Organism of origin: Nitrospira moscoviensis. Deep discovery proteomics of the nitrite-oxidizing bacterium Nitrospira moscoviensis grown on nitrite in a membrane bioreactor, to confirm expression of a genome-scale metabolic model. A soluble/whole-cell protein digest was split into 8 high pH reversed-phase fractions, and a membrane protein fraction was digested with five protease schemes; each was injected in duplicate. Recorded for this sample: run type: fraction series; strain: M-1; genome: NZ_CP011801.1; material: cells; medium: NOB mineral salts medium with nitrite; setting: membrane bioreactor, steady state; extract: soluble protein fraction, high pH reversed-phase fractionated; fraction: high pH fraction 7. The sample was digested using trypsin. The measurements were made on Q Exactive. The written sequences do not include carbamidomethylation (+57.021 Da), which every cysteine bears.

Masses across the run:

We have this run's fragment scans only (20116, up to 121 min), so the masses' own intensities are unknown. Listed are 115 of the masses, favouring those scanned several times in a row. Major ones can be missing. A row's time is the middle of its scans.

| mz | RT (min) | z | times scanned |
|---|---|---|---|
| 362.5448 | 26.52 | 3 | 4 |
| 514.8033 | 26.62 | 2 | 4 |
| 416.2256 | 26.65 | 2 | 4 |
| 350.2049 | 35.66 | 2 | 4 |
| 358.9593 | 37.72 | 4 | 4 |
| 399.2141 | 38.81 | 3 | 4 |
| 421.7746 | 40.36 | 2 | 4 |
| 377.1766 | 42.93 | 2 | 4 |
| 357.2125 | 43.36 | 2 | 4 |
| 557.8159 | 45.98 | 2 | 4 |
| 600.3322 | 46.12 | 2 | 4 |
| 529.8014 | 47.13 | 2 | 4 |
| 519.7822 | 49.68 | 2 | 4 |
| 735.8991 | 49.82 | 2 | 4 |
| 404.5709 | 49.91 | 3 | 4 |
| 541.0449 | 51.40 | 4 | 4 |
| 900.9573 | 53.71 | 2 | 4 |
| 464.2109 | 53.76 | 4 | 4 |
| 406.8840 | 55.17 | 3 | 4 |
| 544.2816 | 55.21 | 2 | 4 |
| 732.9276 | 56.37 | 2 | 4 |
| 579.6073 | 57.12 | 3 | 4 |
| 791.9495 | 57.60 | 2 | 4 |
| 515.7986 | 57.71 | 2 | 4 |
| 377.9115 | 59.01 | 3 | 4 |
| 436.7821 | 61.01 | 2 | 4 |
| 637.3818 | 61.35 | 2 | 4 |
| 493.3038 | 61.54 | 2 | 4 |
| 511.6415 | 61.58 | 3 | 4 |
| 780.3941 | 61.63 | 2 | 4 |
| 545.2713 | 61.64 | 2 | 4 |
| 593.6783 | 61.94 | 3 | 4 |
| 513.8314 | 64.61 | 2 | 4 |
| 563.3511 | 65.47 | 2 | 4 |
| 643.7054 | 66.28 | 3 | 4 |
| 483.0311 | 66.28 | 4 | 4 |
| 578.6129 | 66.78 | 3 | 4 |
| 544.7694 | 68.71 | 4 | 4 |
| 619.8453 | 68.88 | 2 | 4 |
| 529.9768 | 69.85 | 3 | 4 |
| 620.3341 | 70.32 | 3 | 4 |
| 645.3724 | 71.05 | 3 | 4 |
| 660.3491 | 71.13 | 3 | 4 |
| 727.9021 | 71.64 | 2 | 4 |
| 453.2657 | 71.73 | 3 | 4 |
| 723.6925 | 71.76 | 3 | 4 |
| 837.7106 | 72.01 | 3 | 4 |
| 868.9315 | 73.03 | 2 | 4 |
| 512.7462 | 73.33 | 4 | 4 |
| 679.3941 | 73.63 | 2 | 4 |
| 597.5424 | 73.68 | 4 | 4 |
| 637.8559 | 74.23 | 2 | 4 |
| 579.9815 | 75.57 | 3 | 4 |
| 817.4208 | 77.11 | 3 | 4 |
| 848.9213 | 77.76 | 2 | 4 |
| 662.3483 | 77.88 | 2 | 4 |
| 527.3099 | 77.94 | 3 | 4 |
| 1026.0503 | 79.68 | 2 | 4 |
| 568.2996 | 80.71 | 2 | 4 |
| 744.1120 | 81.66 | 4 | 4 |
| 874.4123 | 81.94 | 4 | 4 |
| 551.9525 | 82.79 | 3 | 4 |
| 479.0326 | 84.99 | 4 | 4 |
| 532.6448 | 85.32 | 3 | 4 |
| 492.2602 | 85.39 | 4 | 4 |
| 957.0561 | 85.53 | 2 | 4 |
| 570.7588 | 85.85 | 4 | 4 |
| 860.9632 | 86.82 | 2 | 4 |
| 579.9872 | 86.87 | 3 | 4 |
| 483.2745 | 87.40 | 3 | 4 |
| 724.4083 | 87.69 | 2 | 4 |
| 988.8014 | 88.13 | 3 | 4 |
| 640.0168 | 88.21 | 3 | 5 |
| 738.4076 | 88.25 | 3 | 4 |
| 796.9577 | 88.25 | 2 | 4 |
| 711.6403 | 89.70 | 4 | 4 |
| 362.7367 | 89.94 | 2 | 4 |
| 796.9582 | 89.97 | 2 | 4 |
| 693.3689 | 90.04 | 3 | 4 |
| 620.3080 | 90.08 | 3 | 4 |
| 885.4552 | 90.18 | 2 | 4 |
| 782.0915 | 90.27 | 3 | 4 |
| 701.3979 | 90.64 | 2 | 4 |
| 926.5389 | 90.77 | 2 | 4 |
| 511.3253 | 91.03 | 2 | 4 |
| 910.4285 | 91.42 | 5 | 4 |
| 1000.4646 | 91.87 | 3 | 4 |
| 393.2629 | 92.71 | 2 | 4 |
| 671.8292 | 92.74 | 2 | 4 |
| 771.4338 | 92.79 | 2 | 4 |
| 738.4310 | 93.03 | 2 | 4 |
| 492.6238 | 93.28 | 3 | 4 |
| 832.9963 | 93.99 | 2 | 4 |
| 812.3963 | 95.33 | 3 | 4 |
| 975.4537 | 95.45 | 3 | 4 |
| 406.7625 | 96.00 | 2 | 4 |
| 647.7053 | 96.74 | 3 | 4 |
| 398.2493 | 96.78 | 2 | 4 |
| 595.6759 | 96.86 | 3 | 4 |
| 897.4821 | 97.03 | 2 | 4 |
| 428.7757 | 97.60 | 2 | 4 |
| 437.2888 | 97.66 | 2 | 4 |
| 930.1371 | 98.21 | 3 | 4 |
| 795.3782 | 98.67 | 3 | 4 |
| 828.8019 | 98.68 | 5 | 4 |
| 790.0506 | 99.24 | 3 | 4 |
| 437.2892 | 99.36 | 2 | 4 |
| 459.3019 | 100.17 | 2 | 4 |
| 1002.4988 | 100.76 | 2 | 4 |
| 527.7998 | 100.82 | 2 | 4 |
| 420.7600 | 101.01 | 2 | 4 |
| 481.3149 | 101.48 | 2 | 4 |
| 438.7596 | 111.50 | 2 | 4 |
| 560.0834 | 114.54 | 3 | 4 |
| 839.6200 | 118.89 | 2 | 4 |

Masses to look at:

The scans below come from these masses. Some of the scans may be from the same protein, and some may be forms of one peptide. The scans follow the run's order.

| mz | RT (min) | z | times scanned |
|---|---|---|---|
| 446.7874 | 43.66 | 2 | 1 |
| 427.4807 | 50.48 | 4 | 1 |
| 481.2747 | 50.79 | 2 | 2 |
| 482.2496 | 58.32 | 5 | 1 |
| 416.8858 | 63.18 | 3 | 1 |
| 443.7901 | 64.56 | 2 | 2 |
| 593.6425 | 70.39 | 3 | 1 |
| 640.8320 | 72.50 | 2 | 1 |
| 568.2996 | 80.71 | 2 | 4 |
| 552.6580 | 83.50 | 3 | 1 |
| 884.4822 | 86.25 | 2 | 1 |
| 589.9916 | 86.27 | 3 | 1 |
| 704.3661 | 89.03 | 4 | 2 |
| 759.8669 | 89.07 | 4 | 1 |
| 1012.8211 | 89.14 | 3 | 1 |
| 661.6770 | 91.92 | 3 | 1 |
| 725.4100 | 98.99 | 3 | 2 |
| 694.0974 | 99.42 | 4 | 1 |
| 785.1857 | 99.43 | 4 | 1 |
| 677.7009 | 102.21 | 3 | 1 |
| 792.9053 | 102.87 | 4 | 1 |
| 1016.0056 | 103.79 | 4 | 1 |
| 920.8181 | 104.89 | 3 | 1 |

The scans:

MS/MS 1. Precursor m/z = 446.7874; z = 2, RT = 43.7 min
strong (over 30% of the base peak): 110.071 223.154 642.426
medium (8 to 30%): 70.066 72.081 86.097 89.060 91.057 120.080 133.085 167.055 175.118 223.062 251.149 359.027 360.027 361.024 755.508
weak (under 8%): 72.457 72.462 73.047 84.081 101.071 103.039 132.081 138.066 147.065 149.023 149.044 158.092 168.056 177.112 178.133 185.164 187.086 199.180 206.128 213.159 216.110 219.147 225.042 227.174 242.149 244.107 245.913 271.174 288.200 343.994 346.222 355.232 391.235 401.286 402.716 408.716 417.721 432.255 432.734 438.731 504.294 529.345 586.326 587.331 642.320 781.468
Assigned peaks: imm. H (110.07), a2 (223.15), y5 (642.43), b2 (251.15), imm. L/I (86.10), y6 (755.51), y1 (175.12), b3-H2O (346.22), internal LLQ (355.23), y4 (529.35), internal LQ (242.15), y2-NH3 (271.17), y1-NH3 (158.09), y2 (288.20), internal LL-CO (199.18), imm. Q (101.07), y3 (401.29), internal LL (227.17)
Best hit: HLLQLLR (prob. 99%)
From: MoaD/ThiS family protein (NITMOv2_4344, A0A0K2GIE7)

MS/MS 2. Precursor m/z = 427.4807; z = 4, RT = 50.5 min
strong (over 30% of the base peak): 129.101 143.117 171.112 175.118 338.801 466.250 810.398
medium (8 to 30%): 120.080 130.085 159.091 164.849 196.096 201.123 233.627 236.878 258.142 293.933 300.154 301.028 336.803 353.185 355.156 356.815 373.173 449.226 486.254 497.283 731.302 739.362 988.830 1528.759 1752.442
Assigned peaks: y1-H2O (129.10), b7-NH3 (810.40), imm. F (120.08), b4 (486.25), b2 (258.14), y1-NH3 (130.09), b3 (373.17), y8 2+ (497.28), b3-H2O (355.16)
Best hit: KEDIPMLAHHFLQK (prob. 90%)
From: Acetoacetate metabolism regulatory protein AtoC (atoC, A0A0K2G9H9)

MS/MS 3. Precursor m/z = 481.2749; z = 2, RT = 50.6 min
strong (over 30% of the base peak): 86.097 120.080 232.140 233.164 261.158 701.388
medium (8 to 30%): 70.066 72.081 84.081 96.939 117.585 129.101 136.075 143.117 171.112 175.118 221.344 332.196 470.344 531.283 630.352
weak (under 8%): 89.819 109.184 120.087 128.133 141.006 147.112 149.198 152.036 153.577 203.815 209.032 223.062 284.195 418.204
Assigned peaks: imm. L/I (86.10), imm. F (120.08), a2 (233.16), y2 (232.14), y7 (701.39), b2 (261.16), y5 (531.28), imm. V (72.08), y6 (630.35), b3 (332.20), y1 (175.12), internal AV-CO (143.12), internal AV (171.11), y4 (418.20), internal LAV (284.20)
Best hit: FLAVLADGR (prob. 99%)
From: DNA polymerase III subunit delta' (holB, A0A0K2GFV6)

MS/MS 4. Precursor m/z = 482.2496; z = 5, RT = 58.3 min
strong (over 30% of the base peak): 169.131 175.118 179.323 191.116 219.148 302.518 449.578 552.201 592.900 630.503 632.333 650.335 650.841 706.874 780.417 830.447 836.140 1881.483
Assigned peaks: a2 (191.12), y12 2+ (706.87), y13 2+ (780.42), y11 2+ isotope (650.84), y11 2+ (650.34), b5 (552.20), y1 (175.12)
Best hit: AFADM(ox)PVVFLTAHSDRDTLKR isolated at M+1 (prob. 90%)
From: Putative Histidine kinase family (NITMOv2_2701, A0A0K2GER9)

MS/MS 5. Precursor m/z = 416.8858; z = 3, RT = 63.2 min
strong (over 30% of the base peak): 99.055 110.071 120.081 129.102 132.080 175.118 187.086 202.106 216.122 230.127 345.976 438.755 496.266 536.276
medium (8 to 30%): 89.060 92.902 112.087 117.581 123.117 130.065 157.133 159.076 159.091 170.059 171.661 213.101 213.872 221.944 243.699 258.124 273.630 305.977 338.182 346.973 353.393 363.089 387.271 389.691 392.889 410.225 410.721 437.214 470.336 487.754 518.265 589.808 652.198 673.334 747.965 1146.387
Assigned peaks: y1 (175.12), imm. F (120.08), y8 2+ (496.27), y7 2+ (438.76), a2 (230.13), imm. W (159.09), imm. R-NH3 (112.09), b2 (258.12), y8-NH3 2+ (487.75), y3 (387.27)
Best hit: AWDAFRDVIR (prob. 90%)
From: Uncharacterized protein (NITMOv2_2253, A0A0K2GCS9)

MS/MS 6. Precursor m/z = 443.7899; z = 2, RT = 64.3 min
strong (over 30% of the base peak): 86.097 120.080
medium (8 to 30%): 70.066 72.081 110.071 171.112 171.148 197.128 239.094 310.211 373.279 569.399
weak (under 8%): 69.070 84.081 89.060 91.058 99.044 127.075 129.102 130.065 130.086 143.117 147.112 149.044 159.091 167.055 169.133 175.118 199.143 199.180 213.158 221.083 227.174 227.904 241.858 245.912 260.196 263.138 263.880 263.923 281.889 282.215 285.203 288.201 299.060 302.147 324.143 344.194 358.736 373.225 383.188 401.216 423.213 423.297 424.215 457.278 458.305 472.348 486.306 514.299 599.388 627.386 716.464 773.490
Assigned peaks: imm. L/I (86.10), imm. F (120.08), imm. V (72.08), internal PVI (310.21), internal PV (197.13), y5 (569.40), imm. P (70.07), b2 (171.11), y3 (373.28), y1 (147.11), internal PV-CO (169.13), y2 (260.20), y7 (773.49), internal GFPV (401.22), internal GFP (302.15), y5 2+ (285.20), b5 (514.30), y1-H2O (129.10), internal PVII (423.30), a2 (143.12), a5 (486.31), y1-NH3 (130.09), y6 (716.46), imm. K-NH3 (84.08), internal FPV (344.19), internal FPVI (457.28), y6 2+ (358.74), y4 (472.35), internal II-CO (199.18), b6 (627.39), internal II (227.17), internal VI (213.16), a6 (599.39)
Best hit: IGFPVIIK (prob. 99%)
From: Biotin carboxylase (accC, A0A0K2GCB2)

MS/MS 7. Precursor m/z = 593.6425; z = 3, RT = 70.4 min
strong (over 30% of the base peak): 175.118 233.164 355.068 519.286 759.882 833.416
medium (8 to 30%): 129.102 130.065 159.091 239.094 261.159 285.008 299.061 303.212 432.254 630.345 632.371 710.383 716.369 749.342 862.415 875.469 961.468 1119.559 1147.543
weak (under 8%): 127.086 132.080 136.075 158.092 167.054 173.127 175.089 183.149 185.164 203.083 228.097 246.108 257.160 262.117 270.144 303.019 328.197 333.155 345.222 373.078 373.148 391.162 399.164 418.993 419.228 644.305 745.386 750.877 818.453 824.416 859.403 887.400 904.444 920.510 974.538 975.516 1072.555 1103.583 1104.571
Assigned peaks: y14 2+ (759.88), y5 (519.29), a2 (233.16), y15 2+ (833.42), y1 (175.12), imm. W (159.09), y6 (632.37), y11 2+ (630.35), y8 (875.47), b2 (261.16), b9 (961.47), y4 (432.25), b10 (1147.54), a10 (1119.56), y13 2+ (716.37), y14-H2O 2+ (750.88), y9 (974.54), y15-H2O 2+ (824.42), y10 (1103.58), y7 (818.45), y1-NH3 (158.09), y2-NH3 (257.16), internal SSA-H2O (228.10), internal SSA (246.11), y3 (345.22), y3-NH3 (328.20), b8 (904.44)
Best hit: LFSGDREVGWISSAVR (prob. 99%)
From: Putative Aminomethyltransferase, glycine cleavage system T protein (NITMOv2_0944, A0A0K2G8U3)

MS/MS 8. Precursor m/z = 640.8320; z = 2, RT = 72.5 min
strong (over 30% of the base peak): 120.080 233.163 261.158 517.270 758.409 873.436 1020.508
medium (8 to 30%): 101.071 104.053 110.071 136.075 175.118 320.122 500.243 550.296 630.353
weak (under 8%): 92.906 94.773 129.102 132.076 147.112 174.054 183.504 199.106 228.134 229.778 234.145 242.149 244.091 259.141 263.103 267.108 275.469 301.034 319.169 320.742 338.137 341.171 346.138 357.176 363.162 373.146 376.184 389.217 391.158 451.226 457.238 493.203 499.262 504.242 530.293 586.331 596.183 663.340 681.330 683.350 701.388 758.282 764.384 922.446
Assigned peaks: imm. F (120.08), a2 (233.16), y5 (517.27), y8 (758.41), y10 (1020.51), y9 (873.44), b2 (261.16), y6 (630.35), y5-NH3 (500.24), y1 (175.12), internal FDG (320.12), internal DGA (244.09), y7 (701.39), internal FDGA (391.16), internal FD (263.10), y5-H2O (499.26), b7 (764.38), internal DGAI (357.18), internal GAI (242.15), internal PT (199.11), internal LFD (376.18), y3 (319.17)
Best hit: FLFDGAIPTGSR (prob. 99%)
From: Glycosyl transferase family 28 C-terminal domain-containing protein (NITMOv2_2449, A0A0K2GE32)

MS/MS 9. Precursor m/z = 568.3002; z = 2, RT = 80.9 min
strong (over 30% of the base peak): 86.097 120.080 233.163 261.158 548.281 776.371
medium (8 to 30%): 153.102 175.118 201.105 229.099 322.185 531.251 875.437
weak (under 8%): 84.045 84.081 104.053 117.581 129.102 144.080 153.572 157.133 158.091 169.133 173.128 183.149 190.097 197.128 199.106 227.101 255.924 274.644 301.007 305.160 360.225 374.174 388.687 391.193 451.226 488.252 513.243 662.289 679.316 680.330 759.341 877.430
Assigned peaks: a2 (233.16), y6 (776.37), b2 (261.16), imm. F (120.08), imm. L/I (86.10), y4 (548.28), y2 (322.19), internal PM-CO (201.11), y7 (875.44), internal PM (229.10), y1 (175.12), y4-NH3 (531.25), y2-NH3 (305.16), y5 (679.32), internal PE (227.10), y6 2+ (388.69), y4 2+ (274.64), imm. M (104.05), y6-NH3 (759.34), internal VP (197.13), internal VP-CO (169.13), y1-NH3 (158.09), internal PE-CO (199.11), y5-NH3 (662.29), y3 (451.23), b3 (360.23), imm. E-H2O (84.05)
Best hit: FIVPMPEFR (prob. 99%)
From: C-methyltransferase (NITMOv2_3502, A0A0K2GGB2)

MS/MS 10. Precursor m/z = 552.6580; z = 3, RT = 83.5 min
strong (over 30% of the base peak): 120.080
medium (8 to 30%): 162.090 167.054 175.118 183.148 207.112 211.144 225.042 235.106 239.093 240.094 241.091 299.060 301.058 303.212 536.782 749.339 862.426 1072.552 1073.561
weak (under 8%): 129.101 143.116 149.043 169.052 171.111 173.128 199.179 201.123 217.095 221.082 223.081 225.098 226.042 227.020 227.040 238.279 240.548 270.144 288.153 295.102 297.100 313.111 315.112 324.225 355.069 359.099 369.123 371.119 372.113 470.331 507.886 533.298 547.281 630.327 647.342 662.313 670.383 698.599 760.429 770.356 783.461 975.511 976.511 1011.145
Assigned peaks: y1 (175.12), y6 (647.34), b7 (783.46), y7 (760.43), b6 (670.38), y5 (533.30), y6-NH3 (630.33)
Best hit: KELLADLLLNTTGVR (prob. 90%)
From: Ribosomal RNA large subunit methyltransferase I (rlmI, A0A0K2GG23)
Probably co-isolated: FSLSFPLLSDEDKR, charge 3, m/z 551.95; its peaks: b2 (235.11), y2 (303.21), y4 (547.28), y6 (749.34), y7 (862.43), y8 (975.51), y9 (1072.55)

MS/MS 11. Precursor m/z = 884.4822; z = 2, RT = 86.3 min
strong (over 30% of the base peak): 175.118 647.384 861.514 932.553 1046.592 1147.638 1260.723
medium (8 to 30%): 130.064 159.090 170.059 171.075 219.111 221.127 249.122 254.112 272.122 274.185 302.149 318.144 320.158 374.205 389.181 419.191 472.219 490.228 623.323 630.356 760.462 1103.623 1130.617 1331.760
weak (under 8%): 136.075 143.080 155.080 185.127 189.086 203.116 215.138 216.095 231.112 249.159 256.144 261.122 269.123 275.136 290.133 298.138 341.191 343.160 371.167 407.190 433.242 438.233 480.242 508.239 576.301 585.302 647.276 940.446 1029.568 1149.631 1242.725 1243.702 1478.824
Assigned peaks: y10 (1147.64), y5 (647.38), y9 (1046.59), y11 (1260.72), y7 (861.51), y8 (932.55), y1 (175.12), b3-H2O (272.12), y12 (1331.76), y6 (760.46), internal TFA (320.16), internal FA (219.11), internal TF (249.12), b2-H2O (171.08), internal TF-CO (221.13), y5-NH3 (630.36), b4-H2O (419.19), internal TFA-H2O (302.15), internal LPY (374.21), b5-H2O (490.23), y2 (274.19), y10-NH3 (1130.62), internal PY (261.12), b5 (508.24), b3 (290.13), y9-NH3 (1029.57), y13 (1478.82), internal STFA (407.19), y11-NH3 (1243.70), b2 (189.09), internal LT (215.14), y11-H2O (1242.73), internal TFAL (433.24), internal AL (185.13), internal TF-H2O (231.11), internal TN (216.10), imm. Y (136.08), a5 (480.24)
Best hit: TSTFALTNATLPYIVR (prob. 99%)
From: Alanine dehydrogenase (ald, A0A0K2G9F4)

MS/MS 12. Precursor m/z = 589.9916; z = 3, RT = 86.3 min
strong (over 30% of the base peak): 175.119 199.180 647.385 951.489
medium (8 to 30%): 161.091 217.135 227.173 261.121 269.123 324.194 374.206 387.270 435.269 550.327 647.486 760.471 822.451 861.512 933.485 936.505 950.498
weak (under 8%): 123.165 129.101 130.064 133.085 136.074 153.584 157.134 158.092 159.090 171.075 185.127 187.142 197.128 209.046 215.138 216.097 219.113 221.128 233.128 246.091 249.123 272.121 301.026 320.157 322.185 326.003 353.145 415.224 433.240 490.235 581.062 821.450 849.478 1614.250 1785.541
Same neutral mass as scan 11, in a different charge state and at about the same time. The peaks in common include that scan's y1, y5, y6 and y7.
Assigned peaks: y5 (647.39), y1 (175.12), y5 2+ (324.19), y7 (861.51), y4 (550.33), internal LPY (374.21), a2 (161.09), y6 (760.47), y3 (387.27), b2-H2O (171.08), b3-H2O (272.12), internal TFA (320.16), internal TFAL (433.24), imm. Y (136.07), b5-H2O (490.24), y1-NH3 (158.09)
Best hit: TSTFALTNATLPYIVR (prob. 90%)
From: Alanine dehydrogenase (ald, A0A0K2G9F4)

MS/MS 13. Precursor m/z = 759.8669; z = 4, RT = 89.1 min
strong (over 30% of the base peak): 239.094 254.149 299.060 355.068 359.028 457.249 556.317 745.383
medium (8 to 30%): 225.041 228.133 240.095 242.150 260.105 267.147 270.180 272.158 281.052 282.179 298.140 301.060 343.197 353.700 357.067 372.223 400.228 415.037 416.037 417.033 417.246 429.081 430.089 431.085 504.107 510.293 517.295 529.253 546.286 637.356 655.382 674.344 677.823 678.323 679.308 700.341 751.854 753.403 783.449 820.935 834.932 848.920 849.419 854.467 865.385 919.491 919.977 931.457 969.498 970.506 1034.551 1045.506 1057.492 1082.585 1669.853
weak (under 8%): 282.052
Assigned peaks: y6 (745.38), b3-H2O (254.15), y5 (674.34), y7 (931.46), internal PAI (282.18), y17 3+ (678.32), y8 (1045.51), y4 (546.29), y3 (417.25), internal PAE (298.14), b18 2+ isotope (849.42), b4 (343.20), b3 (272.16), y4-NH3 (529.25), b18 2+ (848.92), b15 2+ (700.34), internal GMA (260.11)
Best hit: ATVAPAIQHGGHGMAPAEFFNWAQELER isolated at M+1 (prob. 90%)
From: DUF255 domain-containing protein (NITMOv2_2100, A0A0K2GD45)

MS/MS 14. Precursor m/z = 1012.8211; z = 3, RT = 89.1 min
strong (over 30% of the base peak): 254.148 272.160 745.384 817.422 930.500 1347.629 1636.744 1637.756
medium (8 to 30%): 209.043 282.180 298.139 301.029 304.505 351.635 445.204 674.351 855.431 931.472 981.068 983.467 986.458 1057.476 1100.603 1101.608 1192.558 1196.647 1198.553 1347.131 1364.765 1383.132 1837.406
Assigned peaks: b3-H2O (254.15), y24 2+ isotope (1347.63), y13 isotope (1637.76), y13 (1636.74), b3 (272.16), y6 (745.38), y7 (931.47), y9 (1192.56), y24 2+ (1347.13), y5 (674.35), internal PAE (298.14), internal PAI (282.18)
Best hit: ATVAPAIQHGGHGMAPAEFFNWAQELER isolated at M+1 (prob. 45%); else ATVAPAIQHGGHGMAPAEFFN(deam)WAQELER (prob. 40%)
Deamidation and a 13C precursor both add about 1 Da.
From: DUF255 domain-containing protein (NITMOv2_2100, A0A0K2GD45)

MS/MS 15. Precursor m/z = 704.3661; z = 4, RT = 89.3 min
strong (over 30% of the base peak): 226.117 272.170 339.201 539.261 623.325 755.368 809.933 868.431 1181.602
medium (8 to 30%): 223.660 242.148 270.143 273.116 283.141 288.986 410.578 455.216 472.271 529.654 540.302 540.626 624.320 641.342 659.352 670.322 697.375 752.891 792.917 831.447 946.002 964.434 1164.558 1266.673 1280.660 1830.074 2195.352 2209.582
Assigned peaks: y14 2+ (809.93), internal PQL (339.20), y10 (1181.60), y7 (868.43), y12 2+ (697.38), y13-NH3 2+ (752.89), b9-H2O (964.43), y10-NH3 (1164.56), y11 (1280.66), b3 (273.12)
Best hit: GNTTLQFYGLTPQLVEAIADRNHQK (prob. 90%)
From: C-methyltransferase (NITMOv2_3502, A0A0K2GGB2)

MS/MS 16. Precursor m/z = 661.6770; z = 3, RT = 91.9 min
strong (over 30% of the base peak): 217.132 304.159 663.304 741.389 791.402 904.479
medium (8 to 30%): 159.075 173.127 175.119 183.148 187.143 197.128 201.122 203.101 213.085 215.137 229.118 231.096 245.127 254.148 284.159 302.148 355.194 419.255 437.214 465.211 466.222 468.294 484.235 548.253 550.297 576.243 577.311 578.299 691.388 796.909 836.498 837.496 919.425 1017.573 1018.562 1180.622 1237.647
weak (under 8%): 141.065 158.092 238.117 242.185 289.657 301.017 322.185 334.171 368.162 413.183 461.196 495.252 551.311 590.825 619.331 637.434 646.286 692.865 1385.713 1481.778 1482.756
Assigned peaks: y2 (304.16), y5 (663.30), y7 (904.48), y12 2+ (741.39), internal PF-CO (217.13), y6 (791.40), internal PFGY (465.21), y10 (1237.65), y1 (175.12), internal PFG (302.15), y8 (1017.57), internal PFGYI (578.30), b3-H2O (254.15), internal PF (245.13), internal SL-CO (173.13), internal SL (201.12), b2 (159.08), internal LT-H2O (197.13), b4-H2O (355.19), y13-H2O 2+ (796.91), y9 (1180.62), internal TE-CO (203.10), internal LT-CO (187.14), internal LT (215.14), internal TE-H2O (213.09), y4-H2O (548.25), b5-H2O (484.24), internal TE (231.10), internal LK (242.19), y11 2+ (692.87), y10 2+ (619.33), internal FGY (368.16), y12 (1481.78), y9 2+ (590.83), y5-NH3 (646.29), y1-NH3 (158.09), b2-H2O (141.07)
Best hit: ASLTEPFGYILKPFDER (prob. 99%)
From: Putative Histidine kinase family (NITMOv2_2701, A0A0K2GER9)

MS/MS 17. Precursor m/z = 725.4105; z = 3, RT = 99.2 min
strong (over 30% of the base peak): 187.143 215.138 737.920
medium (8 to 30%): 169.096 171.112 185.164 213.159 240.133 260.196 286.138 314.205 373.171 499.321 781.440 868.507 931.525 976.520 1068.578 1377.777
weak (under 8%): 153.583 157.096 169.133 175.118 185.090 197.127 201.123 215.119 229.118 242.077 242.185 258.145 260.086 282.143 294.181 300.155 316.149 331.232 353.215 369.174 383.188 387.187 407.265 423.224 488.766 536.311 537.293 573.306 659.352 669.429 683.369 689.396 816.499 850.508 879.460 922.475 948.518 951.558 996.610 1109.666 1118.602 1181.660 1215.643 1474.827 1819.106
Assigned peaks: a2 (187.14), b2 (215.14), y14 2+ (737.92), internal LV-CO (185.16), y5 (499.32), y15 2+ (781.44), b3 (314.21), internal PAA (240.13), internal VAD (286.14), internal PA (169.10), y2 (260.20), y10 (1068.58), y9 (931.53), internal VA (171.11), internal LV (213.16), y13 (1377.78), y14 (1474.83), y3 (331.23), internal LS (201.12), y13 2+ (689.40), internal SP-CO (157.10), internal PPV (294.18), internal PPVL (407.27), internal PPVLHD (659.35), y7 (669.43), internal ADL (300.16), b2-H2O (197.13), y2-H2O (242.19), internal SP (185.09), y8 (816.50), internal LPAA (353.22), internal DLS (316.15), y11 (1181.66), internal ADLS (387.19), internal SPP (282.14), internal DL (229.12)
Best hit: TLVADLSPPVLHDFGLPAALK (prob. 99%)
From: Putative Histidine kinase family (NITMOv2_2701, A0A0K2GER9)

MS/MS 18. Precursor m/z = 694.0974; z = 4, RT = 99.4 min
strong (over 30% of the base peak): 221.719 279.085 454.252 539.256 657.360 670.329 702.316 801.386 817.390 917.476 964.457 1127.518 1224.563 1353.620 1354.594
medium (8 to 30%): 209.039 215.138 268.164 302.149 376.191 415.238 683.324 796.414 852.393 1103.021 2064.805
Assigned peaks: y6 (670.33), y11 (1353.62), y7 (817.39), y8 (964.46), y9 (1127.52), y4 (454.25), y18 2+ (1103.02)
Best hit: LGLATLDVCLLHNPEYFFSEAAHR (prob. 90%)
From: DUF255 domain-containing protein (NITMOv2_2100, A0A0K2GD45)

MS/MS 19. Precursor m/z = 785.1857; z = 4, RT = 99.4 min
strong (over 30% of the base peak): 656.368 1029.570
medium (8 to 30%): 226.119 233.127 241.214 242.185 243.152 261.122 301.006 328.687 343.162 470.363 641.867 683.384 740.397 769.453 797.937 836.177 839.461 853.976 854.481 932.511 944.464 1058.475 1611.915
Assigned peaks: y6 (656.37), y9 (1029.57), internal PY (261.12), y6 2+ (328.69), y7 (769.45), internal PY-CO (233.13), b16 2+ isotope (854.48), y8 (932.51), b16 2+ (853.98), b12 2+ (641.87), b2 (242.19), internal AEAA (343.16)
Best hit: IKAEAAVMQAIRPDVILADTPYLPLEAAR isolated at M+2 (prob. 90%)
From: Glycosyl transferase family 28 C-terminal domain-containing protein (NITMOv2_2449, A0A0K2GE32)

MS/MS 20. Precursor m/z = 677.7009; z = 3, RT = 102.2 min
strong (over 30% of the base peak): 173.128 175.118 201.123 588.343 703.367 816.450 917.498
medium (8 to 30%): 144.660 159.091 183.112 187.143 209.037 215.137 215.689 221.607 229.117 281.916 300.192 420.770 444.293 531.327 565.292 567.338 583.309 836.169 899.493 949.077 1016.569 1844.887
Assigned peaks: y7 (703.37), y6 (588.34), a2 (173.13), b2 (201.12), y9 (917.50), y1 (175.12), y8 (816.45), internal TI-CO (187.14), y10 (1016.57), b6-H2O (583.31), internal VE (229.12), y5 (531.33), y4 (444.29), b3 (300.19), b2-H2O (183.11), y9-H2O (899.49), internal TI (215.14)
Best hit: SLVETAVDSIVTIDGSGVIR (prob. 99%)
From: Putative Histidine kinase family (NITMOv2_2701, A0A0K2GER9)

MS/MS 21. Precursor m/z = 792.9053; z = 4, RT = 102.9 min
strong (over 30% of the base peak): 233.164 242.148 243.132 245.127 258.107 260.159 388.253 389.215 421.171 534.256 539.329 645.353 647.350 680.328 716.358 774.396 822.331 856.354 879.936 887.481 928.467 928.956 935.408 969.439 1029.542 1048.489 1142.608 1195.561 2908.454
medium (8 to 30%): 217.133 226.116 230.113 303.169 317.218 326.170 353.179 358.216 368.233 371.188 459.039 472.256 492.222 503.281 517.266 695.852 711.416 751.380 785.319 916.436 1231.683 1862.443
Assigned peaks: nothing assigned
Best hit: unidentified

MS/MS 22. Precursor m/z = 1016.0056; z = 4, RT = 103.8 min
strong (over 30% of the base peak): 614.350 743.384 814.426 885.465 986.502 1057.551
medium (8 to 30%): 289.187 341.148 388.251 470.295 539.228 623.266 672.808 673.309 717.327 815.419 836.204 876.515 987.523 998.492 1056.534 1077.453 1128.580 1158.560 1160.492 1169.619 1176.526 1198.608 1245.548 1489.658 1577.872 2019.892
Assigned peaks: y8 (814.43), y6 (614.35), y9 (885.47), y10 (986.50), y7 (743.38), y11 (1057.55), y3 (289.19), y12 (1128.58), b9 (1077.45), b10 (1176.53), b11-H2O (1245.55), y4 (388.25)
Best hit: YLDDPDQMVVSVAAPMSDAKLEALLTSAAATAAEPEVAAK isolated at M+1 (prob. 90%)
From: Large ribosomal subunit protein bL25 (rplY, A0A0K2G7Z5)

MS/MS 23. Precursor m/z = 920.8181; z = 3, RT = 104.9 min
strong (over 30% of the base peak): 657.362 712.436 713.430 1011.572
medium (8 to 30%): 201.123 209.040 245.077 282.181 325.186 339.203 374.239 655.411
Assigned peaks: y7 (712.44), y10 (1011.57), y6 (655.41), y3 (374.24), internal LGPA (339.20), internal PAL (282.18)
Best hit: TGLFEAANGGTLFLDEIGELGPALQVK (prob. 60%)
From: Acetoacetate metabolism regulatory protein AtoC (atoC, A0A0K2G9H9), if the peptide is right

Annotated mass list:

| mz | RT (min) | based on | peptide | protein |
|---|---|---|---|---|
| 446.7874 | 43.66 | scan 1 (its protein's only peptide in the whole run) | HLLQLLR | MoaD/ThiS family protein (A0A0K2GIE7) (rests on one peptide) |
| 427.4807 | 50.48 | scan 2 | KEDIPMLAHHFLQK | atoC |
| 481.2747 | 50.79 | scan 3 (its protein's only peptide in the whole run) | FLAVLADGR | holB (rests on one peptide) |
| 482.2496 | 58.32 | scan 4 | AFADM(ox)PVVFLTAHSDRDTLKR isolated at M+1 | Putative Histidine kinase family (A0A0K2GER9) |
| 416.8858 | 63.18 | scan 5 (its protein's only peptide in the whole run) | AWDAFRDVIR | Uncharacterized protein (A0A0K2GCS9) (rests on one peptide) |
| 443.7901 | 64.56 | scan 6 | IGFPVIIK | accC |
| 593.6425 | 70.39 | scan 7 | LFSGDREVGWISSAVR | Putative Aminomethyltransferase, glycine cleavage system T protein (A0A0K2G8U3) |
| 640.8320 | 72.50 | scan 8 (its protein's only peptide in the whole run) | FLFDGAIPTGSR | Glycosyl transferase family 28 C-terminal domain-containing protein (A0A0K2GE32) (rests on one peptide) |
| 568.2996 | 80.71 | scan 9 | FIVPMPEFR | C-methyltransferase (A0A0K2GGB2) |
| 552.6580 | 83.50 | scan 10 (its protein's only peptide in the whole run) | KELLADLLLNTTGVR | rlmI (rests on one peptide) |
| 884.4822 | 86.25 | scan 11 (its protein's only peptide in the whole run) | TSTFALTNATLPYIVR | ald (rests on one peptide) |
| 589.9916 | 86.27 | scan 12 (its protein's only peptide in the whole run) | TSTFALTNATLPYIVR | ald (rests on one peptide) |
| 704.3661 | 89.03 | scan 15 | GNTTLQFYGLTPQLVEAIADRNHQK | C-methyltransferase (A0A0K2GGB2) |
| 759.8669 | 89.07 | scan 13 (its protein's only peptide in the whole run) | ATVAPAIQHGGHGMAPAEFFNWAQELER isolated at M+1 | DUF255 domain-containing protein (A0A0K2GD45) (rests on one peptide) |
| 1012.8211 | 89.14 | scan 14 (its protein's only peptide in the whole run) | ATVAPAIQHGGHGMAPAEFFNWAQELER isolated at M+1 (uncertain) | DUF255 domain-containing protein (A0A0K2GD45) (rests on one peptide) |
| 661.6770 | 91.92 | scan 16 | ASLTEPFGYILKPFDER | Putative Histidine kinase family (A0A0K2GER9) |
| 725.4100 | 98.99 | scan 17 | TLVADLSPPVLHDFGLPAALK | Putative Histidine kinase family (A0A0K2GER9) |
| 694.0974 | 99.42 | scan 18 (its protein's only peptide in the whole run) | LGLATLDVCLLHNPEYFFSEAAHR | DUF255 domain-containing protein (A0A0K2GD45) (rests on one peptide) |
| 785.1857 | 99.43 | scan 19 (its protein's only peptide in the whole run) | IKAEAAVMQAIRPDVILADTPYLPLEAAR isolated at M+2 | Glycosyl transferase family 28 C-terminal domain-containing protein (A0A0K2GE32) (rests on one peptide) |
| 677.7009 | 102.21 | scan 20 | SLVETAVDSIVTIDGSGVIR | Putative Histidine kinase family (A0A0K2GER9) |
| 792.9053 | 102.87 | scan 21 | not assigned | - |
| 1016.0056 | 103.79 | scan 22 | YLDDPDQMVVSVAAPMSDAKLEALLTSAAATAAEPEVAAK isolated at M+1 | rplY |
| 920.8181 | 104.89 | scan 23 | TGLFEAANGGTLFLDEIGELGPALQVK (uncertain) | atoC, if the peptide is right |

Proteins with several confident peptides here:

- Scans 4, 16, 17 and 20: 4 peptides of Putative Histidine kinase family (NITMOv2_2701, A0A0K2GER9). These scans cover residues 73-110, 138-157 and 351-371 of its 685 residues.
- Scans 8 and 19: 2 peptides of Glycosyl transferase family 28 C-terminal domain-containing protein (NITMOv2_2449, A0A0K2GE32). These scans cover residues 93-121 and 237-248 of its 362 residues.
- Scans 9 and 15: 2 peptides of C-methyltransferase (NITMOv2_3502, A0A0K2GGB2). These scans cover residues 338-362 and 413-421 of its 425 residues.
- Scans 13, 14 and 18: 2 peptides of DUF255 domain-containing protein (NITMOv2_2100, A0A0K2GD45). These scans cover residues 866-889 and 1050-1077 of its 1224 residues.